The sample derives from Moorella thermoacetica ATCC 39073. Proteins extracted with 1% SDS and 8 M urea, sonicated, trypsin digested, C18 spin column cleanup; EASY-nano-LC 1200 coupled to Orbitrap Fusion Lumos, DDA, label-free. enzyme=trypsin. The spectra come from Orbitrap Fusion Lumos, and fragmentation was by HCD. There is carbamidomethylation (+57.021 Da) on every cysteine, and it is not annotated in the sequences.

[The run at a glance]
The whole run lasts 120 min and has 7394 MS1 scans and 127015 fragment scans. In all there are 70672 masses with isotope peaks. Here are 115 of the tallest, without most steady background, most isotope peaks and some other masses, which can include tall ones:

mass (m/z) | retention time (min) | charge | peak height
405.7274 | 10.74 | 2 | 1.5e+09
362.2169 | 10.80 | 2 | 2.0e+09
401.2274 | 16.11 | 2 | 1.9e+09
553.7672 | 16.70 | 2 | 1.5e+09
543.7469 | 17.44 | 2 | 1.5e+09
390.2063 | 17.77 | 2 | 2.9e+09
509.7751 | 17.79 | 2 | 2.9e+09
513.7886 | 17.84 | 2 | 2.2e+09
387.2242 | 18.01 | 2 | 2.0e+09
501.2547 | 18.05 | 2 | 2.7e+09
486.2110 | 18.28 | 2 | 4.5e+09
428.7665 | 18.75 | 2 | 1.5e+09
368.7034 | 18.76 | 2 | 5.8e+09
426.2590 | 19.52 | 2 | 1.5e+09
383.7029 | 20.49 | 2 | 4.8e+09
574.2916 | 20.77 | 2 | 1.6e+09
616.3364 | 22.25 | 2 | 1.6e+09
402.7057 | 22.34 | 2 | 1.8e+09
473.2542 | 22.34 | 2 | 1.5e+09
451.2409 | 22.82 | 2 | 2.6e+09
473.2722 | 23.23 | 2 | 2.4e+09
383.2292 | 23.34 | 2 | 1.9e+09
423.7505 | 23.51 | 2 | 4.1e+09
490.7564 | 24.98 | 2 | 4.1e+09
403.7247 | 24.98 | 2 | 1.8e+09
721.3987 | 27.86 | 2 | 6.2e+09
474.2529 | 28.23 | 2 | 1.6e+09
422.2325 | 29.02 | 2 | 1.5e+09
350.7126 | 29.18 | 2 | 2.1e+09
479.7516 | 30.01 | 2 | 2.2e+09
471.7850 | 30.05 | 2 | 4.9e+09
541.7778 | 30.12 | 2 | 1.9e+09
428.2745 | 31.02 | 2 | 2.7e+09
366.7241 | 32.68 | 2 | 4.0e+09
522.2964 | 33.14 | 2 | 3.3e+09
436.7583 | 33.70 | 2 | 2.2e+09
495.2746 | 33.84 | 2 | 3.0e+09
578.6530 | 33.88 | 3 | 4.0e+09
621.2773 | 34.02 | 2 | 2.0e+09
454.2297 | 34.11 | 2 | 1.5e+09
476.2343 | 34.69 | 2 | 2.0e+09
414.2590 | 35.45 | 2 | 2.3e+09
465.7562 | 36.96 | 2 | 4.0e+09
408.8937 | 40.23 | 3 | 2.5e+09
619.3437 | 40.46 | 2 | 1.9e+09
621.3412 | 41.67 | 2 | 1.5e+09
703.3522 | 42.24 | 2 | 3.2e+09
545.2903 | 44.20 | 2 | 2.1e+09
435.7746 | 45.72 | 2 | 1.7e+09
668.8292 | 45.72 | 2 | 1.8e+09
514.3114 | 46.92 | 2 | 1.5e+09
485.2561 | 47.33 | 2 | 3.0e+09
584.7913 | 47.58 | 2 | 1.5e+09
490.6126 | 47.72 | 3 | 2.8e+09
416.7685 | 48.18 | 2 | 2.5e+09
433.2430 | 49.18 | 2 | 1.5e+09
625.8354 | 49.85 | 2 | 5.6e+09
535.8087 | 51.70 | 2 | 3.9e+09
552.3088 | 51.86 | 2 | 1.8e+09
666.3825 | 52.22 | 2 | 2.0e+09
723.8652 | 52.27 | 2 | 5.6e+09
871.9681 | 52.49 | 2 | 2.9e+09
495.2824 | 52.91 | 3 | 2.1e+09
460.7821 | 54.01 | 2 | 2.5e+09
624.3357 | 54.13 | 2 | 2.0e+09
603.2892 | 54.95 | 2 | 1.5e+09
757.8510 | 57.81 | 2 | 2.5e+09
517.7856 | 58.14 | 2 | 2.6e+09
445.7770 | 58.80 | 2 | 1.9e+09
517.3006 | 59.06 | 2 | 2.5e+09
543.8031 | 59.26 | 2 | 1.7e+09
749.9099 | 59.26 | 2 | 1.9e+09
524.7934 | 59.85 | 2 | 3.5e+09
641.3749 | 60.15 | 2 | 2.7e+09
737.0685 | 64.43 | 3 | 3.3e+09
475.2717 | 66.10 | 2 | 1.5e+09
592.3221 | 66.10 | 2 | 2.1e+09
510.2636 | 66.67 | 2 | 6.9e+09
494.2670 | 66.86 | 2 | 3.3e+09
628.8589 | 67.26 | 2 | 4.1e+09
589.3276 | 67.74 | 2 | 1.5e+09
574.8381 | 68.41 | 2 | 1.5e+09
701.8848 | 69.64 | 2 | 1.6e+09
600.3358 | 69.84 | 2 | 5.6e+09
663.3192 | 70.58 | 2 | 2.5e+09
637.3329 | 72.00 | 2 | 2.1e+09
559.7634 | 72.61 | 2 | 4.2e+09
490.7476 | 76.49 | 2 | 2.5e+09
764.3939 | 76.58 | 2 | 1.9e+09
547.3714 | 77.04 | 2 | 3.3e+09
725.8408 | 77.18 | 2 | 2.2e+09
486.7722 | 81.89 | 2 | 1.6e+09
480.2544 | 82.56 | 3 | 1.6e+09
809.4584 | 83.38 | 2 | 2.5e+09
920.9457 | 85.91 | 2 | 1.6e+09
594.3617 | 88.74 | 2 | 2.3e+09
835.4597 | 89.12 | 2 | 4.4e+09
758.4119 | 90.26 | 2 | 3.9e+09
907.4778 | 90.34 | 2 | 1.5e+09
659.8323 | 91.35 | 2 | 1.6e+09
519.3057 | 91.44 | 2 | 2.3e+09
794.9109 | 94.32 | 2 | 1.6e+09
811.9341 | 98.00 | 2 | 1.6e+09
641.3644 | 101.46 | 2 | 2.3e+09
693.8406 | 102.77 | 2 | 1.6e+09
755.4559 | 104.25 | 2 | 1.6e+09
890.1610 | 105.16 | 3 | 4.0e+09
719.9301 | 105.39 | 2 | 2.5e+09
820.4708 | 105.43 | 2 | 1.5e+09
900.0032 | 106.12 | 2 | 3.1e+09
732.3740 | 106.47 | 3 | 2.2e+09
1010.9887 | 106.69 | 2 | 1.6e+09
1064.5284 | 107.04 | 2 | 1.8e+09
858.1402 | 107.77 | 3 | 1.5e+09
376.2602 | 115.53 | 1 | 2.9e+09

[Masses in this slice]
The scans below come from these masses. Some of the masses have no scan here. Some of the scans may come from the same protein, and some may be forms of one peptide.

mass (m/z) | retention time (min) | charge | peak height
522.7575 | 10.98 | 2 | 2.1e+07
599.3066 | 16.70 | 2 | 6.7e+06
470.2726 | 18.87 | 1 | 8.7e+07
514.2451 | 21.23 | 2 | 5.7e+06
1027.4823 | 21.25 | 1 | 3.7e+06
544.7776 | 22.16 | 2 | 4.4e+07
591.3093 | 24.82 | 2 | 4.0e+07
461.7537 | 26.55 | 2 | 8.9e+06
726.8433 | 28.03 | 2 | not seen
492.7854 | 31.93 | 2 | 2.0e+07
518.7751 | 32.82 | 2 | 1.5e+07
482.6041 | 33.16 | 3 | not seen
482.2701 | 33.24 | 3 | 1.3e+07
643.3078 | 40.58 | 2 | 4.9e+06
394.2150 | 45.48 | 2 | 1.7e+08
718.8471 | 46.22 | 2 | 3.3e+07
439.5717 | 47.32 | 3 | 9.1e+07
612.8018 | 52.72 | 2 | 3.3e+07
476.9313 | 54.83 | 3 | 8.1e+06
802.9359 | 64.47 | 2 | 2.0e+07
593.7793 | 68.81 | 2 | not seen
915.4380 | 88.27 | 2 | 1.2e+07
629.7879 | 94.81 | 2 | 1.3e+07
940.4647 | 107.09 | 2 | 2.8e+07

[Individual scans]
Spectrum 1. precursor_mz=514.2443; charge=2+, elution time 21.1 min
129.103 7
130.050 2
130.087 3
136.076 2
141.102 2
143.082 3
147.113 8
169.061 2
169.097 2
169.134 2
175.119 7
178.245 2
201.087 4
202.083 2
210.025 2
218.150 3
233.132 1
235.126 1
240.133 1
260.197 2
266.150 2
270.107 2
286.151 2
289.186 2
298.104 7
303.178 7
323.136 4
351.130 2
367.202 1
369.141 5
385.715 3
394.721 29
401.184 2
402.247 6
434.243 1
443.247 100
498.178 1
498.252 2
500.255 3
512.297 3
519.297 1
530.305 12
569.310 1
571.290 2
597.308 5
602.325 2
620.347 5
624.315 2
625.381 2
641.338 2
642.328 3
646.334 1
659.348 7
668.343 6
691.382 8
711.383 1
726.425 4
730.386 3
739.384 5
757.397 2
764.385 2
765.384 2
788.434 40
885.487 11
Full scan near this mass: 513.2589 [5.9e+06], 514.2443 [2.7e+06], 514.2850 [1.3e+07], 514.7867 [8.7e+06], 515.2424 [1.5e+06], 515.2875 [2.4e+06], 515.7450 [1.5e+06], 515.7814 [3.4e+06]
Ions assigned:
y(1) +R: 175.119
y(2) +Q: 303.178
y(3) +V: 402.247
y(4) +Q: 530.305
y(5) +E: 659.348
y(6) +A: 730.386
b(2) +[Gln->pyro-Glu]-QG: 169.061
b(3) +E: 298.104
b(4) +A: 369.141
y(2)-NH3: 286.151
y(4)-H2O: 512.297
y(5)-H2O: 641.338
y(5)-NH3: 642.328
b(4)-H2O: 351.130
a(3): 270.107
Best hit: [Gln->pyro-Glu]-QGEAEQVQR
ID confidence: near certain
Probable second peptide in the scan: AAPPATMVAAK, 2+, precursor 514.29. Ions: b(2) 143.082, y(1) 147.113, y(2) 218.150, b(3) 240.133, y(3) 289.186, y(5) 519.297, y(6) 620.347, y(7) 691.382, b(8) 739.384, y(8) 788.434, y(9) 885.487

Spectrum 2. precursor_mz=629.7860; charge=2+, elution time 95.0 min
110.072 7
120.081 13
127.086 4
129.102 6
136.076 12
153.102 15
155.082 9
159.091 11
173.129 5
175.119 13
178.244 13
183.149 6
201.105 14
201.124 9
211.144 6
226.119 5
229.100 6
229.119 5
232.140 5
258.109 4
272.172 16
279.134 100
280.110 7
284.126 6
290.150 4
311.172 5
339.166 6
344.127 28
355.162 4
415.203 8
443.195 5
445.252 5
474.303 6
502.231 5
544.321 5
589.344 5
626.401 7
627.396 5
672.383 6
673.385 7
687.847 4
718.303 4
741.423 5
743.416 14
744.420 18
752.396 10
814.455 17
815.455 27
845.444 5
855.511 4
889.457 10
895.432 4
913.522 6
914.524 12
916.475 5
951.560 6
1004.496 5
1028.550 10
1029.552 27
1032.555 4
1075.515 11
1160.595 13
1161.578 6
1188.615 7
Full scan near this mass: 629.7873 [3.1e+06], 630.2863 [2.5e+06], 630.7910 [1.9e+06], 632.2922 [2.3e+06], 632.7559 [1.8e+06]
Ions assigned:
y(2) +PY: 279.134
b(3) +EAG: 258.109
b(4)-H2O: 339.166
b(5)-H2O: 502.231
b(7)-H2O: 718.303
imm. Y: 136.076
Best hit: EAGVYSEMIPY
ID confidence: toss-up

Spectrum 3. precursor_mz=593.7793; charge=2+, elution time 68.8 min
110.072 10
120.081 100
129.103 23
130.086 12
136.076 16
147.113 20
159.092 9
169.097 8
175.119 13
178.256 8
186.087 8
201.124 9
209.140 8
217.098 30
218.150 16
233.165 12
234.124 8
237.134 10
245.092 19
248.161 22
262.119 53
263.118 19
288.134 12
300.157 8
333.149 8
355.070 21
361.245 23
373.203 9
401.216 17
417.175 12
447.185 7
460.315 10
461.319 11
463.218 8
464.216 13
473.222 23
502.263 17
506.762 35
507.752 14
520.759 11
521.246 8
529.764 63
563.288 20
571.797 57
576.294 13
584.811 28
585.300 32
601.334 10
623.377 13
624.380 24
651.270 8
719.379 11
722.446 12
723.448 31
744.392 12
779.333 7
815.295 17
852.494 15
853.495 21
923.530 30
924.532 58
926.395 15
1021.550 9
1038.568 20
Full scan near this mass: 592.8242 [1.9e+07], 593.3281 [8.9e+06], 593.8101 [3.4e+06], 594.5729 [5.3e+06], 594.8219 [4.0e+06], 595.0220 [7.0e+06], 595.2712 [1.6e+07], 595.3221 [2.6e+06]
Ions assigned:
y(1) +R: 175.119
y(5): 651.270
y(6) +Q: 779.333
y(7) +F: 926.395
a(2): 233.165
imm. F: 120.081
Best hit: FLFQVCGCR
ID confidence: very likely
Probable second peptide in the scan: FNAEVYVLTK, 2+, precursor 592.32. Ions: y(1) 147.113, y(2) 248.161, b(2) 262.119, y(3) 361.245, y(4) 460.315, y(5) 623.377, y(6) 722.446

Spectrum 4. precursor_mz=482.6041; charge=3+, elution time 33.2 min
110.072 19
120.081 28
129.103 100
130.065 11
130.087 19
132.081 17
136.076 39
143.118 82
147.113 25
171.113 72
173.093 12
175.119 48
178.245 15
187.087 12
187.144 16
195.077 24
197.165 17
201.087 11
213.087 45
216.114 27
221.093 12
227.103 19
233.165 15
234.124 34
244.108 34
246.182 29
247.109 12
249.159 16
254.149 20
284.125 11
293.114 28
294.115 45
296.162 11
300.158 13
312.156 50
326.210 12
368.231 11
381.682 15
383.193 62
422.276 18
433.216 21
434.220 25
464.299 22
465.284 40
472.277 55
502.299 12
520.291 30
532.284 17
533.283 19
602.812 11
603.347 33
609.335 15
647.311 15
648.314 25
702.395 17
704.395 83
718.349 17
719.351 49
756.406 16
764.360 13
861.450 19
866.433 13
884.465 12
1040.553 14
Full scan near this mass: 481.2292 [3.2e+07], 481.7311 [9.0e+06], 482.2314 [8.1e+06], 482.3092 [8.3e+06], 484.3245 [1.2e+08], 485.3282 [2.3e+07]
Ions assigned:
y(1) +K: 147.113
y(2) +V: 246.182
y(4) +PE: 472.277
y(5) +H: 609.335
y(6) +F: 756.406
y(7) +Q: 884.465
y(9) +GV: 1040.553
y(1)-H2O: 129.103
y(1)-NH3: 130.087
y(7)-NH3^2: 434.220
imm. H: 110.072
imm. F: 120.081
imm. Y: 136.076
Best hit: KLYGVQFHPEVK via the M+1 peak
ID confidence: near certain

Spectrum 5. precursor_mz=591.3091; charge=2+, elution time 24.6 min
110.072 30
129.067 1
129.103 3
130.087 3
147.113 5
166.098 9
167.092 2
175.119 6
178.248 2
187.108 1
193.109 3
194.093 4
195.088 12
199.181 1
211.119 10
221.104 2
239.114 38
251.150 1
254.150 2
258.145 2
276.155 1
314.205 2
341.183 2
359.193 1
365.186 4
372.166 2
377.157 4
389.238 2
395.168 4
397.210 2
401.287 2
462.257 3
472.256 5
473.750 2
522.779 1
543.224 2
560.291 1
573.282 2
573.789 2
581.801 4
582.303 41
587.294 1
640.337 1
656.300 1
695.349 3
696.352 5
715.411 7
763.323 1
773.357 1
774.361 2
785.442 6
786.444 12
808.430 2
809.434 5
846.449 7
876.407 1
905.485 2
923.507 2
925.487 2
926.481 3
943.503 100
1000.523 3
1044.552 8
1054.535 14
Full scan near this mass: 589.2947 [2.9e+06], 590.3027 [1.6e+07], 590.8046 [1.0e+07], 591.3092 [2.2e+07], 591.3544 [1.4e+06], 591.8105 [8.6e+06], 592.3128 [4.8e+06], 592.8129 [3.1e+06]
Ions assigned:
y(1) +R: 175.119
y(3) +IL: 401.287
y(6) +GQE: 715.411
y(7) +M: 846.449
y(8) +P: 943.503
y(8)^2: 472.256
y(9) +T: 1044.552
y(9)^2: 522.779
b(2) +HT: 239.114
y(8)-H2O: 925.487
y(8)-NH3: 926.481
b(2)-H2O: 221.104
b(7)-H2O: 763.323
b(8)-H2O: 876.407
a(2): 211.119
parent-H2O^2: 582.303
internal PMGQE: 543.224
imm. H: 110.072
Best hit: HTPMGQEILR
ID confidence: near certain

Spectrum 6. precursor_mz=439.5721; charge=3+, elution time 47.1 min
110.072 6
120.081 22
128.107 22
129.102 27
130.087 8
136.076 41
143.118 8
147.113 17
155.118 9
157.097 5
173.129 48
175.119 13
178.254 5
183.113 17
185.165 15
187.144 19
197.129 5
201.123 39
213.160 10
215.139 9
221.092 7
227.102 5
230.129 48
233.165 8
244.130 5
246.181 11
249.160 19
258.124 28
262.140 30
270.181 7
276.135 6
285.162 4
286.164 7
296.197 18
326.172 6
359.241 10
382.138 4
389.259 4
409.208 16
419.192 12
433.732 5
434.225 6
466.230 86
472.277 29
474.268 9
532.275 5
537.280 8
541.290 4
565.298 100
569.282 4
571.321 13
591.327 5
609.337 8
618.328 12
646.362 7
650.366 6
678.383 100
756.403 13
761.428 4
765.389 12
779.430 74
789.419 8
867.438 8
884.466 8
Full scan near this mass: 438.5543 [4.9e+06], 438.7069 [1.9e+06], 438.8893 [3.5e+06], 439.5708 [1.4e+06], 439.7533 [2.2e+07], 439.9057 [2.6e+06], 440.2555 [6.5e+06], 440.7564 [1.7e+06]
Ions assigned:
y(1) +K: 147.113
y(2) +V: 246.181
y(4) +PE: 472.277
y(5) +H: 609.337
y(6) +F: 756.403
y(7) +Q: 884.466
y(1)-H2O: 129.102
y(1)-NH3: 130.087
y(5)-H2O: 591.327
y(7)-NH3: 867.438
y(7)-H2O^2: 433.732
y(7)-NH3^2: 434.225
a(2): 249.160
imm. H: 110.072
imm. F: 120.081
imm. Y: 136.076
Best hit: LYGVQFHPEVK
ID confidence: near certain

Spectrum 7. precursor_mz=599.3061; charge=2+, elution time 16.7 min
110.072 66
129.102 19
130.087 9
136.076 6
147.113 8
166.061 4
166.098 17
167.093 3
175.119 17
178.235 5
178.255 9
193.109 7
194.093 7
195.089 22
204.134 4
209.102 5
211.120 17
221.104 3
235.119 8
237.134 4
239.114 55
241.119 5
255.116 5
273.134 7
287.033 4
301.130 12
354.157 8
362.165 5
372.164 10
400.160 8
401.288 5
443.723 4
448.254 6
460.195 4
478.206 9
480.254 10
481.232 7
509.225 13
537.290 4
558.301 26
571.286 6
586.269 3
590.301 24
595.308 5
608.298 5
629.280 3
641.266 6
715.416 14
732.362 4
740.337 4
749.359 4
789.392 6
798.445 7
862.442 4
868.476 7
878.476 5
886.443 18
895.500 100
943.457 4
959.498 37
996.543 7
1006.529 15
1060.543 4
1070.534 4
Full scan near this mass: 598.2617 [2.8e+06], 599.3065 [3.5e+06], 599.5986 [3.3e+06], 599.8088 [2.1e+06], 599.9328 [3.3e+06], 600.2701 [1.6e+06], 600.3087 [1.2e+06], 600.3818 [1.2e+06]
Compared with scan 5, the neutral mass is about 15.99 Da heavier. Recurring here: that scan's b(2), y(1), y(3) and y(6). Moved by the same mass, divided by the ion's charge: that scan's y(7) to 862.442, y(8) to 959.498, y(8)^2 to 480.254, y(9) to 1060.543.
Ions assigned:
y(1) +R: 175.119
y(3) +IL: 401.288
y(6) +GQE: 715.416
y(7) +M[Oxidation]: 862.442
y(8) +P: 959.498
y(8)^2: 480.254
y(9) +T: 1060.543
b(2) +HT: 239.114
y(7)-CH4SO: 798.445
y(8)-CH4SO: 895.500
y(8)-CH4SO^2: 448.254
y(9)-CH4SO: 996.543
b(2)-H2O: 221.104
a(2): 211.120
parent-H2O^2: 590.301
imm. H: 110.072
Best hit: HTPM[Oxidation]GQEILR
ID confidence: near certain

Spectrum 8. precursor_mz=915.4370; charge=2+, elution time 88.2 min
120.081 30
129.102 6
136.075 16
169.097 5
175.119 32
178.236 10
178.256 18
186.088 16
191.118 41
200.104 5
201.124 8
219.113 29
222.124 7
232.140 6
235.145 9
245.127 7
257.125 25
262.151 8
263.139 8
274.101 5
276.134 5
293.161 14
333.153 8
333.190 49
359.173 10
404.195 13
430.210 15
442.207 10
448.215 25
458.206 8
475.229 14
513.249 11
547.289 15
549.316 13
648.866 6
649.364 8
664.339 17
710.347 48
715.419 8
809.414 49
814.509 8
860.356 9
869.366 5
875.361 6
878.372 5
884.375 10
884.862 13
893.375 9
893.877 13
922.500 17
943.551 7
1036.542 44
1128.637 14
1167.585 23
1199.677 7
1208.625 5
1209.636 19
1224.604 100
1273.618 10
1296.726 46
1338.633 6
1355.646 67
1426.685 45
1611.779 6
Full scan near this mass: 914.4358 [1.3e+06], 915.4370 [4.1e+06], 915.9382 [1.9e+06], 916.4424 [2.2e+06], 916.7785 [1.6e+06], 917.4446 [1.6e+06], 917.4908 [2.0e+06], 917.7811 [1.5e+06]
Ions assigned:
y(1) +R: 175.119
y(2) +S: 262.151
y(3) +A: 333.190
y(4) +D: 448.215
y(5) +V: 547.289
y(6) +Y: 710.347
y(7) +V: 809.414
y(8) +I: 922.500
y(9) +N: 1036.542
y(10) +M: 1167.585
y(11) +G: 1224.604
y(12) +M: 1355.646
y(13) +A: 1426.685
b(2) +AF: 219.113
b(3) +G: 276.134
b(4) +Q: 404.195
b(5) +A: 475.229
y(2)-NH3: 245.127
b(5)-NH3: 458.206
a(2): 191.118
internal GQ: 186.088
internal QA: 200.104
internal VY-CO: 235.145
internal GQA: 257.125
internal VY: 263.139
internal FGQ: 333.153
internal MNI: 359.173
imm. F: 120.081
imm. Y: 136.075
Best hit: AFGQAMGMNIVYVDASR
ID confidence: toss-up
Not ruled out: AFGQAMGMNLVYVDASR (toss-up)
The I/L forms fit the peaks equally well.

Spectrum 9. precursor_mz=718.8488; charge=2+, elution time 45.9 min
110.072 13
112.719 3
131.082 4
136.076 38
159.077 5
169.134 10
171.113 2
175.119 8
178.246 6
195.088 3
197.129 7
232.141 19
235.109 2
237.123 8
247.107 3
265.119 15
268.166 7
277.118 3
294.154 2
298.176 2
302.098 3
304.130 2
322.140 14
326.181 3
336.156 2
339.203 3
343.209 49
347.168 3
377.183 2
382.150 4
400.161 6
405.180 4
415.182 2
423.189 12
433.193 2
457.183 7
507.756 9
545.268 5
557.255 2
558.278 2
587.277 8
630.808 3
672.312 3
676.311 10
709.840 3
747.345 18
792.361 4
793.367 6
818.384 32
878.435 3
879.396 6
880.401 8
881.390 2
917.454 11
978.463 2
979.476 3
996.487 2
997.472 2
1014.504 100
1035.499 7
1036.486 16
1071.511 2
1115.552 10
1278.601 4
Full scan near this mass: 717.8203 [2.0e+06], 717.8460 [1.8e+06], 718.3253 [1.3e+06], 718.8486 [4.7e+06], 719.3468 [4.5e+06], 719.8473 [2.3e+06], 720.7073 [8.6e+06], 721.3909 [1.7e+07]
Ions assigned:
y(1) +R: 175.119
y(3) +PA: 343.209
y(5) +SD: 545.268
y(6) +M: 676.311
y(7) +A: 747.345
y(8) +A: 818.384
y(9) +V: 917.454
y(10) +P: 1014.504
y(10)^2: 507.756
y(11) +T: 1115.552
y(11)^2: 558.278
b(2) +SA: 159.077
b(3) +Y: 322.140
b(4) +T: 423.189
y(3)-NH3: 326.181
y(10)-H2O: 996.487
y(10)-NH3: 997.472
y(12)-H2O^2: 630.808
b(3)-H2O: 304.130
b(4)-H2O: 405.180
a(2): 131.082
parent-H2O^2: 709.840
internal PV-CO: 169.134
internal VA: 171.113
internal PV: 197.129
internal AY: 235.109
internal YT-CO: 237.123
internal YT-H2O: 247.107
internal YT: 265.119
internal PVA: 268.166
internal TPV: 298.176
internal AYT: 336.156
internal PVAA: 339.203
imm. Y: 136.076
Best hit: SAYTPVAAMSDPAR
ID confidence: near certain

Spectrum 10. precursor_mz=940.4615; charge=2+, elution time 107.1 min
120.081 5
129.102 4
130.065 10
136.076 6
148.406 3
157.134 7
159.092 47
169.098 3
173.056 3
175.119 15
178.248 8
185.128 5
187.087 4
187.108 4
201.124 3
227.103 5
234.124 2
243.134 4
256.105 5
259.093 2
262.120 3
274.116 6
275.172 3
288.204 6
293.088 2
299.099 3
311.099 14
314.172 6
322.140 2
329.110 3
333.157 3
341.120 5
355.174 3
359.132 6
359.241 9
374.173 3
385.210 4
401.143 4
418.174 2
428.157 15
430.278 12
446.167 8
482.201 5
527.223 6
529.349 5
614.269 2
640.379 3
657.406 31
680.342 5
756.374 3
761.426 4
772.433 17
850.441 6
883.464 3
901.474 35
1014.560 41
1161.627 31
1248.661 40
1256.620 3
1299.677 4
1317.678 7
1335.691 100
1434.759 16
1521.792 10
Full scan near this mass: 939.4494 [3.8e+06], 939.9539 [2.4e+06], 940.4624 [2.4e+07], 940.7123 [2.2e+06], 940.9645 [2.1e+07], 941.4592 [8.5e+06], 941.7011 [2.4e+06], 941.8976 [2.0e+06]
Ions assigned:
y(1) +R: 175.119
y(2) +I: 288.204
y(3) +A: 359.241
y(4) +A: 430.278
y(5) +V: 529.349
y(6) +Q: 657.406
y(7) +D: 772.433
y(8) +E: 901.474
y(9) +I: 1014.560
y(10) +F: 1161.627
y(11) +S: 1248.661
y(12) +S: 1335.691
y(13) +V: 1434.759
y(14) +S: 1521.792
b(2) +GD: 173.056
b(3) +W: 359.132
b(4) +S: 446.167
y(6)-NH3: 640.379
y(8)-H2O: 883.464
y(12)-H2O: 1317.678
b(4)-H2O: 428.157
b(5)-H2O: 527.223
a(4): 418.174
internal AI-CO: 157.134
internal SV-H2O: 169.098
internal AI: 185.128
internal SV: 187.108
internal IE: 243.134
internal SSF: 322.140
imm. F: 120.081
imm. W: 159.092
Best hit: GDWSVSSFIEDQVAAIR
ID confidence: near certain

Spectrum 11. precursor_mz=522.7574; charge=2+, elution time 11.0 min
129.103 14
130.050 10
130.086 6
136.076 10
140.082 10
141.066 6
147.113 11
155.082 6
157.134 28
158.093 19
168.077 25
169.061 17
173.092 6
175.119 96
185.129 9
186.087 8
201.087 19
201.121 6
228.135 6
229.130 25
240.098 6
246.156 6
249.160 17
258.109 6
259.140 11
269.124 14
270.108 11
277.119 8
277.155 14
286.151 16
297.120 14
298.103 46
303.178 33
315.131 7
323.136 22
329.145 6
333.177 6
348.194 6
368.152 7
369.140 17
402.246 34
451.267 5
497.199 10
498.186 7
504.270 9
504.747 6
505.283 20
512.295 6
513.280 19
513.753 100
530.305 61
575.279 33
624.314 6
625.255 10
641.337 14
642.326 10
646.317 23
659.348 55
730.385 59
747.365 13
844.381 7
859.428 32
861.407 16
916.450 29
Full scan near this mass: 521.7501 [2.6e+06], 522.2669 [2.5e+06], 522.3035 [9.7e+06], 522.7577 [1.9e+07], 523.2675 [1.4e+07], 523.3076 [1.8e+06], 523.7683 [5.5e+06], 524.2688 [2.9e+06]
Compared with scan 1, this peptide measures about 17.03 Da heavier. Recurring here: scan 1's y(1), y(2), y(3), y(4), y(5) and y(6). Shifted by that mass: that scan's b(2) to 186.087, b(3) to 315.131.
Ions assigned:
y(1) +R: 175.119
y(2) +Q: 303.178
y(3) +V: 402.246
y(4) +Q: 530.305
y(5) +E: 659.348
y(6) +A: 730.385
y(7) +E: 859.428
y(8) +G: 916.450
b(2) +QG: 186.087
b(3) +E: 315.131
y(2)-NH3: 286.151
y(4)-H2O: 512.295
y(4)-NH3: 513.280
y(5)-H2O: 641.337
y(5)-NH3: 642.326
b(2)-H2O: 168.077
b(2)-NH3: 169.061
b(3)-H2O: 297.120
b(3)-NH3: 298.103
b(4)-NH3: 369.140
b(5)-H2O: 497.199
b(5)-NH3: 498.186
b(6)-H2O: 625.255
a(2): 158.093
parent-H2O^2: 513.753
internal EA-CO: 173.092
internal EA: 201.087
internal QV: 228.135
internal EQ-H2O: 240.098
internal EQ: 258.109
internal AEQ: 329.145
Best hit: QGEAEQVQR
ID confidence: near certain

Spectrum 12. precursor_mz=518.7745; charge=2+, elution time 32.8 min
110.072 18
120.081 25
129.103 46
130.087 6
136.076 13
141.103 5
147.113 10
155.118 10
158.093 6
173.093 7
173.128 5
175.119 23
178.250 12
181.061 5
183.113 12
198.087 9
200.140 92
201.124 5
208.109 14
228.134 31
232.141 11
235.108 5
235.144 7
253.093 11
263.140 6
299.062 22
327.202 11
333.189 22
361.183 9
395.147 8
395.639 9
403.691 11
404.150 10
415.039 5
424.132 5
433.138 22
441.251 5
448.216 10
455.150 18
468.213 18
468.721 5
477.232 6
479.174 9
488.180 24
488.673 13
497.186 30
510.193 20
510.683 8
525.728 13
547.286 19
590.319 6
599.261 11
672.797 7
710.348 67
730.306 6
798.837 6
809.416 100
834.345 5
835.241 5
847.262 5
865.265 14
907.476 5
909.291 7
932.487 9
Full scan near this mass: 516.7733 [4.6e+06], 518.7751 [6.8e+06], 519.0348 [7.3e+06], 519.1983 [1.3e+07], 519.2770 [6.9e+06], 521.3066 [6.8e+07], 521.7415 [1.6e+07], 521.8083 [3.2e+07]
Ions assigned:
y(1) +R: 175.119
y(3) +AS: 333.189
y(4) +D: 448.216
y(5) +V: 547.286
y(6) +Y: 710.348
y(7) +V: 809.416
b(2) +NI: 228.134
b(3) +V: 327.202
y(1)-NH3: 158.093
a(2): 200.140
internal VY-CO: 235.144
internal VY: 263.140
internal VYVD: 477.232
imm. Y: 136.076
Best hit: NIVYVDASR
ID confidence: toss-up
Not ruled out: NLVYVDASR (toss-up)
The I/L forms fit the peaks equally well.

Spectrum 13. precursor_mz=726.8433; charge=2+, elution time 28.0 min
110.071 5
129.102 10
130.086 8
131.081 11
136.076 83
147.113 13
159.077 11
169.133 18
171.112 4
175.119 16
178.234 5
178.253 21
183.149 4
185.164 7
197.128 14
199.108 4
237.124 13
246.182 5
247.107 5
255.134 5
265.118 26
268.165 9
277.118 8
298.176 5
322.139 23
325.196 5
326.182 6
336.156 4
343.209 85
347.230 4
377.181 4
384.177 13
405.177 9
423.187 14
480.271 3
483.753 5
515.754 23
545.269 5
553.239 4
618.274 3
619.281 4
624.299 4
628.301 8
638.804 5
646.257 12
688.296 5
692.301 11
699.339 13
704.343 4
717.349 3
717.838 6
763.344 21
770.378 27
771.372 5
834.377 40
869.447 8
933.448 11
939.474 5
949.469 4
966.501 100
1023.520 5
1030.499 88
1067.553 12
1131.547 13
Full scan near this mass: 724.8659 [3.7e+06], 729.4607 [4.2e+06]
Compared with scan 9, the neutral mass is about 15.99 Da heavier. Shared peaks include that scan's b(2), b(3), b(4), y(1), y(3) and y(5). Shifted by that mass: that scan's y(6) to 692.301, y(7) to 763.344, y(8) to 834.377, y(9) to 933.448, y(10) to 1030.499.
Ions assigned:
y(1) +R: 175.119
y(3) +PA: 343.209
y(5) +SD: 545.269
y(6) +M[Oxidation]: 692.301
y(7) +A: 763.344
y(8) +A: 834.377
y(9) +V: 933.448
y(10) +P: 1030.499
y(10)^2: 515.754
y(11) +T: 1131.547
b(2) +SA: 159.077
b(3) +Y: 322.139
b(4) +T: 423.187
y(3)-H2O: 325.196
y(3)-NH3: 326.182
y(6)-CH4SO: 628.301
y(7)-CH4SO: 699.339
y(8)-CH4SO: 770.378
y(9)-CH4SO: 869.447
y(10)-CH4SO: 966.501
y(10)-CH4SO^2: 483.753
y(11)-CH4SO: 1067.553
y(12)-H2O^2: 638.804
b(4)-H2O: 405.177
a(2): 131.081
parent-H2O^2: 717.838
internal PV-CO: 169.133
internal VA: 171.112
internal PV: 197.128
internal TP: 199.108
internal YT-CO: 237.124
internal YT-H2O: 247.107
internal YT: 265.118
internal PVA: 268.165
internal TPV: 298.176
internal AYT: 336.156
imm. Y: 136.076
Best hit: SAYTPVAAM[Oxidation]SDPAR
ID confidence: near certain

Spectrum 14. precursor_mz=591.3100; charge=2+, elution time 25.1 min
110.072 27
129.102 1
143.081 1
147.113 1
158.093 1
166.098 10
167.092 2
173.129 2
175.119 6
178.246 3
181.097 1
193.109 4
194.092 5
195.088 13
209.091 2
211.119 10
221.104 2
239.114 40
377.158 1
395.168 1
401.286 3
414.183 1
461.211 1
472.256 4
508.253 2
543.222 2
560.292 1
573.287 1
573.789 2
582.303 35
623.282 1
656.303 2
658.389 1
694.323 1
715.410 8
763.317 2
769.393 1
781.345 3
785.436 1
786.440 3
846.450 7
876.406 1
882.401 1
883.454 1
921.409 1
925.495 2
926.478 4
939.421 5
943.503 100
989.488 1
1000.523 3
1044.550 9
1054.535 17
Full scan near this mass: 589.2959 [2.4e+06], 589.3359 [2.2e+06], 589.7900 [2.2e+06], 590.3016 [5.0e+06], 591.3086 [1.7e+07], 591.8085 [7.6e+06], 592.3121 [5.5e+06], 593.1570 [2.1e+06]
Same precursor as scan 5 and at about the same time. The peaks in common include that scan's b(2), y(1), y(3), y(6), y(7), y(8), y(8)^2 and y(9).
Ions assigned:
y(1) +R: 175.119
y(3) +IL: 401.286
y(5) +QE: 658.389
y(6) +G: 715.410
y(7) +M: 846.450
y(8) +P: 943.503
y(8)^2: 472.256
y(9) +T: 1044.550
b(2) +HT: 239.114
y(1)-NH3: 158.093
y(8)-H2O: 925.495
y(8)-NH3: 926.478
b(2)-H2O: 221.104
b(7)-H2O: 763.317
b(8)-H2O: 876.406
b(9)-H2O: 989.488
a(2): 211.119
parent-H2O^2: 582.303
internal PMGQ: 414.183
internal PMGQE: 543.222
internal PMGQEI: 656.303
imm. H: 110.072
Best hit: HTPMGQEILR
ID confidence: near certain

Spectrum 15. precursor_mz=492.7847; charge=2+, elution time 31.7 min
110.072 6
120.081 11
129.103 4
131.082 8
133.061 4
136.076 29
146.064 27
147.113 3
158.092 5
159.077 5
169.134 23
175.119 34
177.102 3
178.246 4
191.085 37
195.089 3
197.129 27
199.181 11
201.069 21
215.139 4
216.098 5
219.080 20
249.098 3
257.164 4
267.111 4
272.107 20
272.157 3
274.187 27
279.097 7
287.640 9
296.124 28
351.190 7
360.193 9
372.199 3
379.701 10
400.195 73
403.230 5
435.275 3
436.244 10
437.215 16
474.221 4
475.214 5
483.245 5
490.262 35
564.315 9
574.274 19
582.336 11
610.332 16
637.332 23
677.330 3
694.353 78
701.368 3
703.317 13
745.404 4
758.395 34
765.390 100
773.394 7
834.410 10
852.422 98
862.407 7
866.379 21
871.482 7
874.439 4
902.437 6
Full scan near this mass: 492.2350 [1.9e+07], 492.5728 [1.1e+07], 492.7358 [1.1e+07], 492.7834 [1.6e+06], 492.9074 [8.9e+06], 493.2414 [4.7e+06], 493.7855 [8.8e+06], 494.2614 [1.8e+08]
Ions assigned:
y(1) +R: 175.119
y(3) +FI: 435.275
y(4) +E: 564.315
y(5) +H: 701.368
y(5)^2: 351.190
y(6) +G: 758.395
y(6)^2: 379.701
y(7) +I: 871.482
y(7)^2: 436.244
y(1)-NH3: 158.092
a(2): 199.181
imm. H: 110.072
imm. F: 120.081
Best hit: IIGHEFIR
ID confidence: very likely
Probable second peptide in the scan: RENPLYEHFDR, 3+, precursor 492.57. Ions: b(3) 400.195, y(3) 437.215, y(4) 574.274, b(5) 610.332, y(5) 703.317, b(6) 773.394, y(6) 866.379, b(7) 902.437

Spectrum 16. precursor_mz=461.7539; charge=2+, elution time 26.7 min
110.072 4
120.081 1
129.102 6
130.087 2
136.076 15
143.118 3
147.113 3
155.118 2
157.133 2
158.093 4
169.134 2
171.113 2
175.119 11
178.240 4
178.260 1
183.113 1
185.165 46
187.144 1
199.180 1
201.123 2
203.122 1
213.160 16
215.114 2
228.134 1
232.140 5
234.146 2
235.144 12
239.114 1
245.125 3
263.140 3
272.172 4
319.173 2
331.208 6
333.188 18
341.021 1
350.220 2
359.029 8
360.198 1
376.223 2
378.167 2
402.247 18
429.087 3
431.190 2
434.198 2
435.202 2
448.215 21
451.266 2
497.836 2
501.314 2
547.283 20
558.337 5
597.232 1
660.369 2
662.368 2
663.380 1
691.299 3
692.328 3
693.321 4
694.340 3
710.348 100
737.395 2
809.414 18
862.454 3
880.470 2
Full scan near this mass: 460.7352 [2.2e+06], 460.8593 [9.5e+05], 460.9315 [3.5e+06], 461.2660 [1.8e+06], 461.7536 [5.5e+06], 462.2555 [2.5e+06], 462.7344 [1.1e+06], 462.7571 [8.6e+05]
Ions assigned:
y(1) +R: 175.119
y(3) +AS: 333.188
y(4) +D: 448.215
y(5) +V: 547.283
y(6) +Y: 710.348
y(7) +V: 809.414
b(2) +IV: 213.160
b(3) +Y: 376.223
y(1)-NH3: 158.093
y(2)-NH3: 245.125
y(4)-NH3: 431.190
y(6)-NH3: 693.321
a(2): 185.165
internal VY-CO: 235.144
internal VY: 263.140
internal YVD: 378.167
imm. Y: 136.076
Best hit: IVYVDASR
ID confidence: toss-up
Not ruled out: LVYVDASR (toss-up)
The I/L forms fit the peaks equally well.

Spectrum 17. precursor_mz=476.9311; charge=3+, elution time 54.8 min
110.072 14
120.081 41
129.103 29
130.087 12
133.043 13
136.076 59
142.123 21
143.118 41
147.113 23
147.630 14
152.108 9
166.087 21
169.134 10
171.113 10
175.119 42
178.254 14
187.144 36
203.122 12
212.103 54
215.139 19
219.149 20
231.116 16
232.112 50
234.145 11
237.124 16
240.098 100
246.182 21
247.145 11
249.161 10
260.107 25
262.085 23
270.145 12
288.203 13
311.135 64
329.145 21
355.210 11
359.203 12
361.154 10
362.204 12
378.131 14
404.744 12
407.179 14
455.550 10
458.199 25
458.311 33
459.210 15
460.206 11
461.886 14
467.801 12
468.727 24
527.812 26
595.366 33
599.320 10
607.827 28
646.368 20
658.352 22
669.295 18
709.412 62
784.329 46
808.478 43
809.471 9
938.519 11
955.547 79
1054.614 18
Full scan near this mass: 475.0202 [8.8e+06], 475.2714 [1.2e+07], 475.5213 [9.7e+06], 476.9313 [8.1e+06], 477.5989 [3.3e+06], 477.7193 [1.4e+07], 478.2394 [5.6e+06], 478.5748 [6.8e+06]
Ions assigned:
y(1) +R: 175.119
y(2) +L: 288.203
y(4) +GL: 458.311
y(5) +H: 595.366
y(6) +N: 709.412
y(6)^2: 355.210
y(7) +V: 808.478
y(7)^2: 404.744
y(8) +F: 955.547
y(9) +V: 1054.614
y(9)^2: 527.812
y(10)^2 +C: 607.827
y(11)^2 +T: 658.352
b(2) +LT: 215.139
y(8)-NH3: 938.519
y(10)-NH3^2: 599.320
a(2): 187.144
internal TCV: 361.154
imm. H: 110.072
imm. F: 120.081
imm. C(cam): 133.043
Best hit: LTCVFVNHGLLR
ID confidence: near certain

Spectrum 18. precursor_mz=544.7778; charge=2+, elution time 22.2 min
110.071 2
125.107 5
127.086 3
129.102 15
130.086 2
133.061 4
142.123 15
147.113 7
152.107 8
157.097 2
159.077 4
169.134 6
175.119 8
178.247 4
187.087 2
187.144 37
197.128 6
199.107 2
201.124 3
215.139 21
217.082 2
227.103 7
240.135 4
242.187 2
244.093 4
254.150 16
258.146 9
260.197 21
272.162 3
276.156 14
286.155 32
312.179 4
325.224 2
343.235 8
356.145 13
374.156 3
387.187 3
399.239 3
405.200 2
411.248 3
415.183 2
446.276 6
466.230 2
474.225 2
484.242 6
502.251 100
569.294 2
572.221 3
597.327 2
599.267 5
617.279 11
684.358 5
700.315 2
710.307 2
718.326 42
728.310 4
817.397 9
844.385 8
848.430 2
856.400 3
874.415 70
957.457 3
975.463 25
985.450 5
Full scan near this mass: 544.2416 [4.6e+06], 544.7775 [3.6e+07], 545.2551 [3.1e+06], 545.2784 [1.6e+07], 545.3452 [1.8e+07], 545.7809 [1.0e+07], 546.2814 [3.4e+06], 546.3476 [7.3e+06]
Ions assigned:
y(1) +K: 147.113
y(2) +E: 276.156
y(3) +E: 405.200
y(4) +P: 502.251
y(5) +D: 617.279
y(6) +T: 718.326
y(7) +V: 817.397
y(8) +G: 874.415
y(9) +T: 975.463
b(2) +LT: 215.139
b(3) +G: 272.162
b(7): 684.358
y(1)-H2O: 129.102
y(1)-NH3: 130.086
y(2)-H2O: 258.146
y(3)-H2O: 387.187
y(4)-H2O: 484.242
y(5)-H2O: 599.267
y(6)-H2O: 700.315
y(8)-H2O: 856.400
y(9)-H2O: 957.457
b(2)-H2O: 197.128
b(3)-H2O: 254.150
b(6)-H2O: 569.294
a(2): 187.144
internal GV: 157.097
internal TG: 159.077
internal PE-CO: 199.107
internal VT: 201.124
internal TD: 217.082
internal PE: 227.103
internal PEE: 356.145
Best hit: LTGVTDPEEK
ID confidence: near certain

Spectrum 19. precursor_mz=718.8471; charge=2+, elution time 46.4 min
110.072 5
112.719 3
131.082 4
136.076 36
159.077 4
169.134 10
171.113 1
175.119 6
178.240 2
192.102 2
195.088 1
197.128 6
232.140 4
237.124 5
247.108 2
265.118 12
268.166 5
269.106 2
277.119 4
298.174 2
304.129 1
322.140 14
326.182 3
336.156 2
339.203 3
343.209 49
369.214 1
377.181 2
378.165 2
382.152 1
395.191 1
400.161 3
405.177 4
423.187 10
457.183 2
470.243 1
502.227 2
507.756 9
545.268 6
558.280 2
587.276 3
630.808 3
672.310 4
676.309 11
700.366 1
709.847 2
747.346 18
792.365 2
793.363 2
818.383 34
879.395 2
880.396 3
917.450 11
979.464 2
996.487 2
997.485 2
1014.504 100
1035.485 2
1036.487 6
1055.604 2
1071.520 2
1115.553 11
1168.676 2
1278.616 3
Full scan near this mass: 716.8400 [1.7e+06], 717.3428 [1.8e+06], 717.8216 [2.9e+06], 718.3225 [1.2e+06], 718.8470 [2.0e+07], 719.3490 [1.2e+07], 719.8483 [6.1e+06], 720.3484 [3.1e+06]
Same precursor as scan 9. Recurring here: that scan's y(6), y(7), y(8), y(9), y(10), y(10)^2, y(11) and y(11)^2.
Ions assigned:
y(1) +R: 175.119
y(3) +PA: 343.209
y(5) +SD: 545.268
y(6) +M: 676.309
y(7) +A: 747.346
y(8) +A: 818.383
y(9) +V: 917.450
y(10) +P: 1014.504
y(10)^2: 507.756
y(11) +T: 1115.553
y(11)^2: 558.280
y(12) +Y: 1278.616
b(2) +SA: 159.077
b(3) +Y: 322.140
b(4) +T: 423.187
b(10): 979.464
y(3)-NH3: 326.182
y(10)-H2O: 996.487
y(10)-NH3: 997.485
y(12)-H2O^2: 630.808
b(3)-H2O: 304.129
b(4)-H2O: 405.177
b(5)-H2O: 502.227
a(2): 131.082
a(4): 395.191
parent-H2O^2: 709.847
internal PV-CO: 169.134
internal VA: 171.113
internal PV: 197.128
internal YT-CO: 237.124
internal YT-H2O: 247.108
internal YT: 265.118
internal PVA: 268.166
internal TPV: 298.174
internal AYT: 336.156
internal PVAA: 339.203
internal TPVA: 369.214
internal PVAAM: 470.243
imm. Y: 136.076
Best hit: SAYTPVAAMSDPAR
ID confidence: near certain

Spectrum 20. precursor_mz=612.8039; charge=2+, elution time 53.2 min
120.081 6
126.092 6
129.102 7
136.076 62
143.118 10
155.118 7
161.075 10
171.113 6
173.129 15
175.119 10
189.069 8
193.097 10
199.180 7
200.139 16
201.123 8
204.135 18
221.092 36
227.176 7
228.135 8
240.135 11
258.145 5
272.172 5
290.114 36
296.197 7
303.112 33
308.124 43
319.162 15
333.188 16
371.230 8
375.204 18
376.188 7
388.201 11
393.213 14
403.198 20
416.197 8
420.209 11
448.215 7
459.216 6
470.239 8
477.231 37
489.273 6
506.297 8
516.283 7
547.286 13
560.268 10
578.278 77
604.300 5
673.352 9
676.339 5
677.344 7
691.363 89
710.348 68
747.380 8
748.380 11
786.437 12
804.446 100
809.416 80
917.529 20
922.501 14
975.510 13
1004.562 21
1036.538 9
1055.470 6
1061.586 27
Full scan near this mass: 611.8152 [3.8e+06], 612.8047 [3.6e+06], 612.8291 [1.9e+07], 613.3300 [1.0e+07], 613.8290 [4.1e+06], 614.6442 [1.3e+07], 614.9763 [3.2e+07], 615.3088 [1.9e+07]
Ions assigned:
y(1) +R: 175.119
y(3) +AS: 333.188
y(4) +D: 448.215
y(5) +V: 547.286
y(6) +Y: 710.348
y(7) +V: 809.416
y(8) +I: 922.501
y(9) +N: 1036.538
b(2) +GM: 189.069
b(3) +N: 303.112
b(4) +I: 416.197
a(2): 161.075
a(4): 388.201
internal VYVD: 477.231
imm. Y: 136.076
Best hit: GMNIVYVDASR
ID confidence: toss-up
Not ruled out: GMNLVYVDASR (toss-up)
The I/L forms fit the peaks equally well.

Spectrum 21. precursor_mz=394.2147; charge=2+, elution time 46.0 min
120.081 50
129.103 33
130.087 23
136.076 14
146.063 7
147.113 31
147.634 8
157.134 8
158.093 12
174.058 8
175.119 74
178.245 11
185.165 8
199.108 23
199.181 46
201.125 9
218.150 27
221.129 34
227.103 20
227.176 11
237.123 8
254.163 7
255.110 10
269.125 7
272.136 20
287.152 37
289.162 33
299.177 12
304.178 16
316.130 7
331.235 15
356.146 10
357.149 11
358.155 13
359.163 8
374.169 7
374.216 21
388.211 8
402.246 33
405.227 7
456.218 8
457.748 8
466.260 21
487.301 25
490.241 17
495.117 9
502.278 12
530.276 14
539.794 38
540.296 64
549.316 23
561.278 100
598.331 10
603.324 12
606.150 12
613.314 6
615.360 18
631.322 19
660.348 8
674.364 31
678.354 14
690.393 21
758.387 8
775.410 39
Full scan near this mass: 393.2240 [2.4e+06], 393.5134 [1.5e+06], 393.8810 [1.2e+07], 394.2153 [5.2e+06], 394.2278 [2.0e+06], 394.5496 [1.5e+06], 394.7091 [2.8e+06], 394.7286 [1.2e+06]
Ions assigned:
y(1) +R: 175.119
y(5): 502.278
y(6) +Q[Deamidated]: 631.322
b(6): 613.314
y(1)-NH3: 158.093
b(2)-NH3: 269.125
Best hit: RQ[Deamidated]VGNGR
ID confidence: long shot

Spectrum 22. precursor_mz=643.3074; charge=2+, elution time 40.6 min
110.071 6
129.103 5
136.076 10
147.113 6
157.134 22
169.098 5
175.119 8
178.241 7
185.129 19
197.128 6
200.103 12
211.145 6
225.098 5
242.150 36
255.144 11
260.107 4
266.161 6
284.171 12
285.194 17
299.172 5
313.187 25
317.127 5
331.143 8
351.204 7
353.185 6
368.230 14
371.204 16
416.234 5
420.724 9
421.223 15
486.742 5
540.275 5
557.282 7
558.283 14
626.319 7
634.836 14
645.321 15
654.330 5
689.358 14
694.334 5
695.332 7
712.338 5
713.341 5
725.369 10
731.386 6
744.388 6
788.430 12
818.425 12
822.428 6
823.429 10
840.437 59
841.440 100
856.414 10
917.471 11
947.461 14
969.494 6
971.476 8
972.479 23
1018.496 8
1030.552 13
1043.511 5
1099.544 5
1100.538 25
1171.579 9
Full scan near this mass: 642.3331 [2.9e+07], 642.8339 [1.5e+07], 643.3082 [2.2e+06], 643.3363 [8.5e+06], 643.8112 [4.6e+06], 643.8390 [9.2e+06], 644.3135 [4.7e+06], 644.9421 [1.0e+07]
Ions assigned:
y(1) +R: 175.119
y(6): 654.330
y(7) +A: 725.369
y(8) +M: 856.414
y(9) +L: 969.494
b(3) +GMQ: 317.127
y(10)-H2O^2: 540.275
imm. H: 110.071
Best hit: GMQLMAHDLGGR
ID confidence: likely

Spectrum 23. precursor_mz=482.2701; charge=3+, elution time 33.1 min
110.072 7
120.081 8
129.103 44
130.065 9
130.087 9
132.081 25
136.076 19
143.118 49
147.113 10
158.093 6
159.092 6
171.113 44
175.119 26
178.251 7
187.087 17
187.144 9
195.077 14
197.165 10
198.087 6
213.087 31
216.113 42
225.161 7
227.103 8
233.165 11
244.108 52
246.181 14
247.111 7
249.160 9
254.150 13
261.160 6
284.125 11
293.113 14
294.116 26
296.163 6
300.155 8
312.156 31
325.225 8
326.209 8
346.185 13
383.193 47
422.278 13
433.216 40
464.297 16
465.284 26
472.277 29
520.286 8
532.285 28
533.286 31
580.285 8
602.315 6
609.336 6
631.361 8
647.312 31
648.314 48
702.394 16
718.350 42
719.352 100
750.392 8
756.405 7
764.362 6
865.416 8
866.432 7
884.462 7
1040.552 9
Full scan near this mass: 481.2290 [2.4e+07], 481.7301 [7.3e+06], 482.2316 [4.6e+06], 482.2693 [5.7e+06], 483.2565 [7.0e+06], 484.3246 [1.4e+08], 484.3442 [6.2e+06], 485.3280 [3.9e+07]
Compared with scan 6, this peptide measures about 128.09 Da heavier. The peaks in common include scan 6's y(1), y(2), y(4), y(5), y(6) and y(7).
Ions assigned:
y(1) +K: 147.113
y(2) +V: 246.181
y(4) +PE: 472.277
y(5) +H: 609.336
y(6) +F: 756.405
y(7) +Q: 884.462
y(9) +GV: 1040.552
y(10)^2 +Y: 602.315
y(1)-H2O: 129.103
y(1)-NH3: 130.087
y(5)-H2O^2: 296.163
b(2)-NH3: 225.161
imm. H: 110.072
imm. F: 120.081
imm. Y: 136.076
Best hit: KLYGVQFHPEVK
ID confidence: very likely
Probable second peptide in the scan: GWADVSGGGR, 2+, precursor 481.23. Ions: y(1) 175.119, b(2) 244.108, y(4) 346.185, y(5) 433.216, y(6) 532.285, y(7) 647.312, y(8) 718.350

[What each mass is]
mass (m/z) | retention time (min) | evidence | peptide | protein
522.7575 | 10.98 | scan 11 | QGEAEQVQR | guaA
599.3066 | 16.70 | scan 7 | HTPM[Oxidation]GQEILR | guaA
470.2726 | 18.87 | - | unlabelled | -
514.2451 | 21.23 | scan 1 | [Gln->pyro-Glu]-QGEAEQVQR | guaA
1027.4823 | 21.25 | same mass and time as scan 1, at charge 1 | [Gln->pyro-Glu]-QGEAEQVQR | guaA
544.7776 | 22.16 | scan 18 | LTGVTDPEEK | guaA
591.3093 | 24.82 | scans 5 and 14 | HTPMGQEILR | guaA
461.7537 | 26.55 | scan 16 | IVYVDASR (I or L uncertain) | guaA
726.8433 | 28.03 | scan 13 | SAYTPVAAM[Oxidation]SDPAR | guaA
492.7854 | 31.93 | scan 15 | IIGHEFIR | guaA
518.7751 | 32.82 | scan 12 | NIVYVDASR (I or L uncertain) | guaA
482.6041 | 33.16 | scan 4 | KLYGVQFHPEVK via the M+1 peak | guaA
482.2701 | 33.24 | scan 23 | KLYGVQFHPEVK | guaA
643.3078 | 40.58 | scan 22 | GMQLMAHDLGGR (uncertain) | guaA, if the peptide is right
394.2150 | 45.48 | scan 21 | RQ[Deamidated]VGNGR (only a guess) | guaA, if the peptide is right
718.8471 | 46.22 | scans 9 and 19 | SAYTPVAAMSDPAR | guaA
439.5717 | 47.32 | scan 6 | LYGVQFHPEVK | guaA
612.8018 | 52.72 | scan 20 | GMNIVYVDASR (I or L uncertain) | guaA
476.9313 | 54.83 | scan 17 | LTCVFVNHGLLR | guaA
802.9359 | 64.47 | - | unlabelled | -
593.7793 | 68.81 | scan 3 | FLFQVCGCR | guaA
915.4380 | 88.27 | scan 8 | AFGQAMGMNIVYVDASR (I or L uncertain) | guaA
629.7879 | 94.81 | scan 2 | EAGVYSEMIPY (uncertain) | guaA, if the peptide is right
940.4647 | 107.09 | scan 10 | GDWSVSSFIEDQVAAIR | guaA

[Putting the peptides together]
- Scans 1, 3, 4, 5, 6, 7, 8, 9, 10, 11, 12, 13, 14, 15, 16, 17, 18, 19, 20 and 23: 14 peptides of GMP synthase [glutamine-hydrolyzing] (guaA, Q2RGP2). These scans cover residues 154-189, 191-216, 249-286, 292-301 and 304-311 of its 516 residues. Scans 2, 21 and 22 may belong here too.